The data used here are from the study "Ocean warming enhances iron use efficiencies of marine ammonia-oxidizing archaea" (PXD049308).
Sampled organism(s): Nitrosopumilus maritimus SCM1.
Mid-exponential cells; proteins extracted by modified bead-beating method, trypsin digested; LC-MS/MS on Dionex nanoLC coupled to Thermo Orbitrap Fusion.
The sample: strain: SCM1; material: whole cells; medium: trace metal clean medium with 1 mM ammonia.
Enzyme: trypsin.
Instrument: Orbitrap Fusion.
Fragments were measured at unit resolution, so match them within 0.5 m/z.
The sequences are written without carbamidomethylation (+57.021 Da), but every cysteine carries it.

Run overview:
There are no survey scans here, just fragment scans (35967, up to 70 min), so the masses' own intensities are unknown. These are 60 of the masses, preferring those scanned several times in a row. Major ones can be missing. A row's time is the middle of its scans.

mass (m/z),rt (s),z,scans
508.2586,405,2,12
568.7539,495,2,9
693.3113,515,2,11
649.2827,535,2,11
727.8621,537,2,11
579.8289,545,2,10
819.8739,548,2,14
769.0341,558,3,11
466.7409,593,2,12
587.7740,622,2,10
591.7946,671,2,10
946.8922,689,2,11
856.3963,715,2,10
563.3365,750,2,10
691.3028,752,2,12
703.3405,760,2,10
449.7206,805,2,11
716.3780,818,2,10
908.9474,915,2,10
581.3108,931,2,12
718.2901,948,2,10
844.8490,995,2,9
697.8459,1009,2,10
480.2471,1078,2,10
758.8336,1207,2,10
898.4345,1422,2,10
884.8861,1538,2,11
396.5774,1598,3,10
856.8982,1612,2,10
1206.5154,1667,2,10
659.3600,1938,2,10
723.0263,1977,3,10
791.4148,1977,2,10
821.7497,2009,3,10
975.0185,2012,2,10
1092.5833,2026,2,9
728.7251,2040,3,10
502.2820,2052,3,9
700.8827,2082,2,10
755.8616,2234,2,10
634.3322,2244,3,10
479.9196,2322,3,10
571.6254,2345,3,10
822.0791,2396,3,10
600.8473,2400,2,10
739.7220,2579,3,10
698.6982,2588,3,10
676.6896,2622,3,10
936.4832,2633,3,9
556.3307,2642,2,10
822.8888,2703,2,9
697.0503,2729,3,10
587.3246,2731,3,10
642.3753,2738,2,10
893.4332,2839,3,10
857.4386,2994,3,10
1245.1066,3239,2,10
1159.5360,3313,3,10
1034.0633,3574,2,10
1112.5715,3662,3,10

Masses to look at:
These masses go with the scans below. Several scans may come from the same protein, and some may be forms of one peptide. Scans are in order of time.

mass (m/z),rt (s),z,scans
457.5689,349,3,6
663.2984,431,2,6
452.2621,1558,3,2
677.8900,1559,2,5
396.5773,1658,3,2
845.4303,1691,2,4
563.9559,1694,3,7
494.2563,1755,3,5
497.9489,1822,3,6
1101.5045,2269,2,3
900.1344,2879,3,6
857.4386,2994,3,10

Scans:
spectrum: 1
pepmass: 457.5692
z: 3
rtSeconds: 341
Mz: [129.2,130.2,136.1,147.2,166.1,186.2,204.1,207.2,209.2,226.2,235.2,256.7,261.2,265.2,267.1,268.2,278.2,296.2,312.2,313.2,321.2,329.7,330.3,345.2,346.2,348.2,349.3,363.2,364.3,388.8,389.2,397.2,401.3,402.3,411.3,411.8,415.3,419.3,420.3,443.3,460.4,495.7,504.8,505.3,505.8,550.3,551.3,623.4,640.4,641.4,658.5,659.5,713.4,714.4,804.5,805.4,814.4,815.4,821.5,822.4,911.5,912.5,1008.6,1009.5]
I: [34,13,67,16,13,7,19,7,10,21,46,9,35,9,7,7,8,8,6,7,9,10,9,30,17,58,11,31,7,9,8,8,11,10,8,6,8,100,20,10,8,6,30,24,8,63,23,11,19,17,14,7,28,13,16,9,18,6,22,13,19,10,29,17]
Rank 1: KPHPPTYMASGGK
Probability correct: 0.99
Source protein: Luciferase family protein (Nmar_1109, A9A4M7)
Assigned peaks:
419.3	y5
136.1	immonium Y
550.3	y6
348.2	y4
261.2	y3
129.2	y1-18
363.2	b3
345.2	b3-18
504.8	y10^2
1008.6	y10
713.4	y7
551.3	y6 M+1
821.5	b7
226.2	b2
420.3	y5 M+1
204.1	y2
911.5	y9
640.4	b6-18
814.4	y8
1009.5	y10 M+1
147.2	y1
658.5	b6
714.4	y7 M+1
822.4	b7 M+1
401.3	y5-18
912.5	y9 M+1
209.2	b2-17
329.7	b6^2
443.3	b4-17
460.4	b4
411.3	b7^2
659.5	b6 M+1
364.3	b3 M+1
186.2	y2-18
815.4	y8 M+1
495.7	y10-18^2

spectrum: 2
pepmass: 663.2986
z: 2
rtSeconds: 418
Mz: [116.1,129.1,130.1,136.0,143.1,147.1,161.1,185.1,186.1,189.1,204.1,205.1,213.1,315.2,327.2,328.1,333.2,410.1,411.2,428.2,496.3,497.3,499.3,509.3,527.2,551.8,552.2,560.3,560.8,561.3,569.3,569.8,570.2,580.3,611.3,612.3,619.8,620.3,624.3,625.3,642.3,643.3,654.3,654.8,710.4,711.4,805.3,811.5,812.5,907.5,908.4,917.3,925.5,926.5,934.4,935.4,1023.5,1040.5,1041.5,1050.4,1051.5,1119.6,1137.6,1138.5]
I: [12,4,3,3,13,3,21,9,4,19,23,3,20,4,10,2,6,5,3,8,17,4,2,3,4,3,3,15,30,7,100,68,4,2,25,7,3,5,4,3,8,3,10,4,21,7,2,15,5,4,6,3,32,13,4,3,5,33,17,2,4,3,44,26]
Rank 1: STPDNTVDYEGK
Probability correct: 0.99
Source protein: Luciferase family protein (Nmar_1109, A9A4M7)
Assigned peaks:
569.3	y10^2
1137.6	y10
1040.5	y9
925.5	y8
1138.5	y10 M+1
611.3	y5
204.1	y2
161.1	a2
710.4	y6
189.1	b2
496.3	y4
1041.5	y9 M+1
560.3	y10-18^2
811.5	y7
926.5	y8 M+1
654.3	prec-18^2
711.4	y6 M+1
612.3	y5 M+1
908.4	y8-17
333.2	y3
1023.5	y9-17
907.5	y8-18
315.2	y3-18
129.1	y1-18
147.1	y1
1119.6	y10-18
619.8	y11^2
136.0	immonium Y

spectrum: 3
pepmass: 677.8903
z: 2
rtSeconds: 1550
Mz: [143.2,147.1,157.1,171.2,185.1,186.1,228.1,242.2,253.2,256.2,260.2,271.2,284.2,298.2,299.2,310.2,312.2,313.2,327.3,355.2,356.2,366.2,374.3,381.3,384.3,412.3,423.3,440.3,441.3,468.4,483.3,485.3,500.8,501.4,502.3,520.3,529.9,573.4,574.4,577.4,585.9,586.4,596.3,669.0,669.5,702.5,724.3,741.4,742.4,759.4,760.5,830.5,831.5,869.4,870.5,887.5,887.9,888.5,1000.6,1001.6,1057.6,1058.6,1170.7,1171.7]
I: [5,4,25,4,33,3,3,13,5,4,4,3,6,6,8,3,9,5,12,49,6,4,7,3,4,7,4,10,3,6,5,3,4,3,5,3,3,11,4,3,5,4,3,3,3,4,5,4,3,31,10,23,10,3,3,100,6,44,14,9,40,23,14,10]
Rank 1: AILGIGAGEAQNLK
Probability correct: 0.99
Source protein: Luciferase family protein (Nmar_1109, A9A4M7)
Assigned peaks:
887.5	y9
355.2	b4
1057.6	y11
185.1	b2
759.4	y7
157.1	a2
1058.6	y11 M+1
830.5	y8
1000.6	y10
1170.7	y12
242.2	y2-18
327.3	a4
573.4	y5
831.5	y8 M+1
760.5	y7 M+1
440.3	a5
1171.7	y12 M+1
1001.6	y10 M+1
374.3	y3
468.4	b5
298.2	b3
502.3	y4
585.9	y12^2
574.4	y5 M+1
741.4	y7-18
702.5	y6
260.2	y2
500.8	y10^2
147.1	y1
485.3	y4-17
869.4	y9-18
669.0	prec-18^2
596.3	b7

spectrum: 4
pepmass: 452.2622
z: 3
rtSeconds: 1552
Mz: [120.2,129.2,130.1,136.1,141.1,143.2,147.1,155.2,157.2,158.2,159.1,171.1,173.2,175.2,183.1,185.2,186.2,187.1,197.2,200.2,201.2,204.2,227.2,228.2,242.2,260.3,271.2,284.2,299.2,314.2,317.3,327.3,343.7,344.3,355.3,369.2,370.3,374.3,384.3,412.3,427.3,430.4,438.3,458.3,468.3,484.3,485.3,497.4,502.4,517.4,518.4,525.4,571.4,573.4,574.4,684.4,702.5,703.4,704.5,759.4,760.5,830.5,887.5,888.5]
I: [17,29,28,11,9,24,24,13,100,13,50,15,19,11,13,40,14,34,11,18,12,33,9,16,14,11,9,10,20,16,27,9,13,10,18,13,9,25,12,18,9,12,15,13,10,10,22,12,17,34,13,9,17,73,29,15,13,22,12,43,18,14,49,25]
Same neutral mass as scan 3, at another charge and at about the same time. The peaks in common include scan 3's y2, y3, y4, y5, y6, y7, y8 and y9.
Rank 1: AILGIGAGEAQNLK
Probability correct: 0.99
Source protein: Luciferase family protein (Nmar_1109, A9A4M7)
Assigned peaks:
157.2	a2
573.4	y5
887.5	y9
759.4	y7
185.2	b2
129.2	y1-18
574.4	y5 M+1
374.3	y3
888.5	y9 M+1
147.1	y1
485.3	y4-17
760.5	y7 M+1
355.3	b4
502.4	y4
684.4	y6-18
242.2	y2-18
830.5	y8
702.5	y6
497.4	a6
260.3	y2
468.3	b5
427.3	b10^2
327.3	b8^2 or a4
525.4	b6

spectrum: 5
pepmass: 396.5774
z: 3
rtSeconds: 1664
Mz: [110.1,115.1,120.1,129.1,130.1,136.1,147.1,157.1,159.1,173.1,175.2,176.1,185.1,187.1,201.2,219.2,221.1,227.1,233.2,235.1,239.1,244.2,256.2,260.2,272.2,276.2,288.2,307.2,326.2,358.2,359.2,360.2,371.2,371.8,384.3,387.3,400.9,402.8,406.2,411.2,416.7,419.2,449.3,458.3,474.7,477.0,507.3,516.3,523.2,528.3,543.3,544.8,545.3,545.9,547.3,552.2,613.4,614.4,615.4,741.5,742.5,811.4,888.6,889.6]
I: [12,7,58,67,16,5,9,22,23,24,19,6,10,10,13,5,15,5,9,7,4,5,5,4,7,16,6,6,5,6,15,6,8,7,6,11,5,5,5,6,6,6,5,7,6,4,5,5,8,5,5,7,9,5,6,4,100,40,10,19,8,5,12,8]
Rank 1: VSLFKPEVLR
Probability correct: 0.99
Source protein: Luciferase family protein (Nmar_1109, A9A4M7)
Assigned peaks:
613.4	y5
120.1	immonium F
614.4	y5 M+1
159.1	a2
157.1	y1-18
175.2	y1
741.5	y6
888.6	y7
387.3	y3
187.1	b2
545.3	y9^2
371.2	y6^2
889.6	y7 M+1
742.5	y6 M+1
272.2	a3
307.2	y5^2
516.3	y4

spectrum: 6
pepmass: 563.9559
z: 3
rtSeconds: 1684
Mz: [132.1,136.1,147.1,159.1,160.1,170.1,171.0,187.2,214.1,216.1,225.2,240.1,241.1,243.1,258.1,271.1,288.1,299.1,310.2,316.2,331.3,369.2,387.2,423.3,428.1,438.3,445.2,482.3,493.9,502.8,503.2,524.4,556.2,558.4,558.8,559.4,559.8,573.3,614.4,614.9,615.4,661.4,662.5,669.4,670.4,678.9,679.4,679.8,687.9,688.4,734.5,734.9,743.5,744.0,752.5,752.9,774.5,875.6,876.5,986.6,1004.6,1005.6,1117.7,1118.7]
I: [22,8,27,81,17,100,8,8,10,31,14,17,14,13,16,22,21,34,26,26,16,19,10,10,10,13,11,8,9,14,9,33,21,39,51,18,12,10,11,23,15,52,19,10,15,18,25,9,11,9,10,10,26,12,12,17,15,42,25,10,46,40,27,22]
Rank 1: WEEQIETIHTLYK
Probability correct: 0.99
Source protein: Luciferase family protein (Nmar_1109, A9A4M7)
Assigned peaks:
159.1	immonium W
661.4	y5
1004.6	y8
875.6	y7
558.4	prec-18^3
524.4	y4
147.1	y1
1117.7	y9
316.2	b2
310.2	y2
876.5	y7 M+1
1118.7	y9 M+1
556.2	b4-17
288.1	a2
662.5	y5 M+1
331.3	y5^2
774.5	y6
502.8	y8^2
438.3	y7^2
752.5	y12^2
445.2	b3
687.9	y11^2
986.6	y8-18
573.3	b4
423.3	y3
669.4	b5-17
136.1	immonium Y

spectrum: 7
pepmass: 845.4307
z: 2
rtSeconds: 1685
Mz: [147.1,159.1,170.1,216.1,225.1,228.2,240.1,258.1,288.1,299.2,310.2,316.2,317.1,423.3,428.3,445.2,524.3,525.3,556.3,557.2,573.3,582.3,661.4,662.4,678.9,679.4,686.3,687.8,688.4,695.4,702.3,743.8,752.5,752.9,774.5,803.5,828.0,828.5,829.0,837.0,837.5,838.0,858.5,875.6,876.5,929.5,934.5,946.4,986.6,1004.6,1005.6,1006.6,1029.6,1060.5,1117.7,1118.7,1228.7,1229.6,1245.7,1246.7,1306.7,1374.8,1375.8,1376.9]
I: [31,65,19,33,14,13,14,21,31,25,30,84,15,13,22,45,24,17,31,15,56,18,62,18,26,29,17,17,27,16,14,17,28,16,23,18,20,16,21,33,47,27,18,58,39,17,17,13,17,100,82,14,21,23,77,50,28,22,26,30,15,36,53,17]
Same neutral mass as scan 6, at another charge and at about the same time. Recurring here: that scan's y4, y5, y6, y7, y8, y9, y11^2 and y12^2.
Rank 1: WEEQIETIHTLYK
Probability correct: 0.99
Source protein: Luciferase family protein (Nmar_1109, A9A4M7)
Assigned peaks:
1004.6	y8
316.2	b2
1117.7	y9
661.4	y5
875.6	y7
573.3	b4
1118.7	y9 M+1
445.2	b3
876.5	y7 M+1
1374.8	y11
147.1	y1
556.3	b4-17
288.1	a2
310.2	y2
1228.7	y10-17
752.5	y12^2
1245.7	y10
524.3	y4
774.5	y6
1229.6	y10-17 M+1
1029.6	b8
662.4	y5 M+1
986.6	y8-18
686.3	b5
687.8	y11^2
557.2	b4-17 M+1
423.3	y3

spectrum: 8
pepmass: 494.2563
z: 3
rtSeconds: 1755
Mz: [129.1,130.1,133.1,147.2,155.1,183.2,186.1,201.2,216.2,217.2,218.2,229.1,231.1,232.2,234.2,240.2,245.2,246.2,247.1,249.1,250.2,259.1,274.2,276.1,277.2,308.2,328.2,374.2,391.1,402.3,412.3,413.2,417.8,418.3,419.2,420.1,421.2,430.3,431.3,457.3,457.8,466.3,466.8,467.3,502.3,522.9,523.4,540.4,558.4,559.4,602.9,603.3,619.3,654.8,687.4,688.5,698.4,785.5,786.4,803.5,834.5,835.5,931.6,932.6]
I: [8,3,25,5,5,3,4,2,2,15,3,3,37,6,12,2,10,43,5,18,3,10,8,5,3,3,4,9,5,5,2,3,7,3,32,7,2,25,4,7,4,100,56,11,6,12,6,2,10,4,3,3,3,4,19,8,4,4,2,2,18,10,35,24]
Rank 1: EFCIPFEKPVSK
Probability correct: 0.99
Source protein: Luciferase family protein (Nmar_1109, A9A4M7)
Assigned peaks:
466.3	y8^2
931.6	y8
419.2	b3-18
430.3	y4
932.6	y8 M+1
687.4	y6
834.5	y7
249.1	a2
217.2	y2-17
522.9	y9^2
234.2	y2
835.5	y7 M+1
558.4	y5
259.1	b2-18
688.5	y6 M+1
129.1	y1-18
417.8	y7^2
420.1	b3-18 M+1
147.2	y1
431.3	y4 M+1
559.4	y5 M+1
602.9	y10^2
412.3	y4-18
540.4	y5-18

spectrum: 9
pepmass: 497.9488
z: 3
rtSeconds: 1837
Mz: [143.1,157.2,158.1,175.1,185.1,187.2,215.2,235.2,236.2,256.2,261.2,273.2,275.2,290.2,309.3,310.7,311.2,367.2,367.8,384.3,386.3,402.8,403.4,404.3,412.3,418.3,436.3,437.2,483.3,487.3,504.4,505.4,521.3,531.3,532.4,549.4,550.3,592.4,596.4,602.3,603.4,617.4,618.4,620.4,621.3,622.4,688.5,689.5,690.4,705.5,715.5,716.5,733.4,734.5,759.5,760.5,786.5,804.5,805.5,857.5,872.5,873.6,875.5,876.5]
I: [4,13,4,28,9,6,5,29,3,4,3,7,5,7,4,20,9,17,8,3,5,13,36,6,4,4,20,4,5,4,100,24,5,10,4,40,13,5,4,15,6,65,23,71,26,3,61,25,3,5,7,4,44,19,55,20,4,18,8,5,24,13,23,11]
Rank 1: HPSNIALAAITLDR
Probability correct: 0.99
Source protein: Luciferase family protein (Nmar_1109, A9A4M7)
Assigned peaks:
504.4	y4
620.4	b6
617.4	y5
688.5	y6
759.5	y7
733.4	b7
549.4	b5
403.4	y3
235.2	b2
175.1	y1
621.3	b6 M+1
689.5	y6 M+1
505.4	y4 M+1
872.5	y8
875.5	b9
618.4	y5 M+1
436.3	b4
760.5	y7 M+1
310.7	b6^2
734.5	b7 M+1
804.5	b8
367.2	b7^2
602.3	b6-18 or b12^2
402.8	b8^2
550.3	b5 M+1
873.6	y8 M+1
157.2	y1-18
876.5	b9 M+1
531.3	b5-18
805.5	b8 M+1
290.2	y2
273.2	y2-17
715.5	b7-18
404.3	y3 M+1
275.2	b5^2
857.5	b9-18
521.3	a5
386.3	y3-17
437.2	b4 M+1
309.3	y5^2
418.3	b4-18
786.5	b8-18
487.3	y4-17

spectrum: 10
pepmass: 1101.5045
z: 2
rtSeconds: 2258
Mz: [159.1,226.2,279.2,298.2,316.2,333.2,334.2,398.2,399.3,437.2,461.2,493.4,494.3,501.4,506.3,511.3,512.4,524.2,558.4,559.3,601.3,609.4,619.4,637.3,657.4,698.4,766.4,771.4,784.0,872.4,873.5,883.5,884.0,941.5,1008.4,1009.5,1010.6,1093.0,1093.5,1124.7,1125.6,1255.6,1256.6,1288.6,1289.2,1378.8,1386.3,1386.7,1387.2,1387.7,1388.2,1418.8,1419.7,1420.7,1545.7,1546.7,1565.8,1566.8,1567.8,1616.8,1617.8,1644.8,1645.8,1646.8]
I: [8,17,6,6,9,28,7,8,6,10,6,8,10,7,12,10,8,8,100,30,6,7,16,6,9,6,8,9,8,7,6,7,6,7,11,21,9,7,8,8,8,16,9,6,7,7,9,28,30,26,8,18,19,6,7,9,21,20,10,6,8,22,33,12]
Rank 1: TGYDSIFYMDHTNVPQWK
Probability correct: 0.99
Source protein: Luciferase family protein (Nmar_1109, A9A4M7)
Assigned peaks:
558.4	y4
559.3	y4 M+1
333.2	y2
1644.8	b14
1009.5	y8
1565.8	y12
1566.8	y12 M+1
1419.7	y11 M+1
1418.8	y11
619.4	b6-18
1255.6	y10
506.3	b5-18
437.2	b4
771.4	y6
1256.6	y10 M+1
316.2	y2-17
1010.6	y8 M+1
657.4	y5
524.2	b5
1124.7	y9
766.4	b7-18
872.4	y7
609.4	a6
1545.7	b13
883.5	y14^2
1616.8	a14
461.2	y3
637.3	b6

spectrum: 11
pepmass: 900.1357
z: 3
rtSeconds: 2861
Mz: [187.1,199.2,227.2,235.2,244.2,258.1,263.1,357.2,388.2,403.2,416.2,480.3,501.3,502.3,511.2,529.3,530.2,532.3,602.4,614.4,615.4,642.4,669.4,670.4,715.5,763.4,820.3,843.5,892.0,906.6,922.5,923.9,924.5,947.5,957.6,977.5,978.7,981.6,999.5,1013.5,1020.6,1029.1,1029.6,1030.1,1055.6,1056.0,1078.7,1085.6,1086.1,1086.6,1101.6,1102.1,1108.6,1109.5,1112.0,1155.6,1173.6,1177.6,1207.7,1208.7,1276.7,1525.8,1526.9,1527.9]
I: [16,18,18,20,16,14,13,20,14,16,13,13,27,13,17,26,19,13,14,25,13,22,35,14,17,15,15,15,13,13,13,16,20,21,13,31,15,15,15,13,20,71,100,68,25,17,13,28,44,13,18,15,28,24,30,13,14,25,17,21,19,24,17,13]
Rank 1: LGDGWLPIGYTPELFEDHAAQIKK
Probability correct: 0.90
Source protein: Luciferase family protein (Nmar_1109, A9A4M7)
Assigned peaks:
1029.1	y18^2
1085.6	y19^2
501.3	a5
529.3	b5
614.4	a6
1525.8	y13
642.4	b6
1276.7	b23^2
511.2	b5-18
1526.9	y13 M+1
923.9	y16^2
763.4	y13^2
388.2	y3
258.1	a3 or y2-17
1173.6	b11
1155.6	b11-18

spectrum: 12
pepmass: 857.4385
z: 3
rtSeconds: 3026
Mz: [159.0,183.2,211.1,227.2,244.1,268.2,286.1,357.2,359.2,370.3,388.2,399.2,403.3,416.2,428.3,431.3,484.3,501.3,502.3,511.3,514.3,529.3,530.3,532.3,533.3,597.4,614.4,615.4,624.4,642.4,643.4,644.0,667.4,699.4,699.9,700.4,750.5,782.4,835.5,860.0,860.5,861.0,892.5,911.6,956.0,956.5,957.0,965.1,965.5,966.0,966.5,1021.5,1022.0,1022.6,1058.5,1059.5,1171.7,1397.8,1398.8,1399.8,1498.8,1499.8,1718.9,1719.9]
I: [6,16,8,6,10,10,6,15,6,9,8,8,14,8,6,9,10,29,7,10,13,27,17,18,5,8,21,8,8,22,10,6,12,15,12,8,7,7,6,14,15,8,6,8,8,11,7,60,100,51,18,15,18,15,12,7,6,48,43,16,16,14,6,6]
Against scan 11, the neutral mass is about 128.09 Da lighter. Recurring here: that scan's b5 and b6. Shifted by that mass, divided by the ion's charge: that scan's y13 to 1397.8 (y12 here), y13^2 to 699.4 (y12^2 here), y16^2 to 860.0 (y15^2 here), y18^2 to 965.1 (y17^2 here), y19^2 to 1022.0 (y18^2 here).
Rank 1: LGDGWLPIGYTPELFEDHAAQIK
Probability correct: 0.99
Source protein: Luciferase family protein (Nmar_1109, A9A4M7)
Assigned peaks:
965.1	y17^2
1397.8	y12
1398.8	y12 M+1
501.3	a5
529.3	b5
642.4	b6
614.4	a6
1022.0	y18^2
1498.8	y13
699.4	y12^2
860.0	y15^2
1499.8	y13 M+1
1058.5	y9
667.4	y6
643.4	b6 M+1
511.3	b5-18
268.2	b3-18
370.3	y3-18 or b7^2
911.6	y8
624.4	b6-18
388.2	y3
956.0	y17-18^2
1059.5	y9 M+1
782.4	y7
644.0	y17^3
892.5	b9-17
1719.9	y15 M+1
286.1	b3
1171.7	y10
1718.9	y15
159.0	immonium W
835.5	b8-17

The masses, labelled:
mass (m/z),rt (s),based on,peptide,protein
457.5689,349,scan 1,KPHPPTYMASGGK,Luciferase family protein (A9A4M7)
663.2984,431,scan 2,STPDNTVDYEGK,Luciferase family protein (A9A4M7)
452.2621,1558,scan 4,AILGIGAGEAQNLK,Luciferase family protein (A9A4M7)
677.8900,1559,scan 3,AILGIGAGEAQNLK,Luciferase family protein (A9A4M7)
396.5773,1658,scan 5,VSLFKPEVLR,Luciferase family protein (A9A4M7)
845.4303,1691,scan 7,WEEQIETIHTLYK,Luciferase family protein (A9A4M7)
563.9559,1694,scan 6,WEEQIETIHTLYK,Luciferase family protein (A9A4M7)
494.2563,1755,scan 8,EFCIPFEKPVSK,Luciferase family protein (A9A4M7)
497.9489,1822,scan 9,HPSNIALAAITLDR,Luciferase family protein (A9A4M7)
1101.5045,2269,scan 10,TGYDSIFYMDHTNVPQWK,Luciferase family protein (A9A4M7)
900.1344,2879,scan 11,LGDGWLPIGYTPELFEDHAAQIKK,Luciferase family protein (A9A4M7)
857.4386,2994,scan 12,LGDGWLPIGYTPELFEDHAAQIK,Luciferase family protein (A9A4M7)

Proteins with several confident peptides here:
- Scans 1, 2, 3, 4, 5, 6, 7, 8, 9, 10, 11 and 12: 10 peptides of Luciferase family protein (Nmar_1109, A9A4M7). These scans cover residues 38-55, 89-102, 108-158, 174-186, 195-218 and 260-269 of its 368 residues.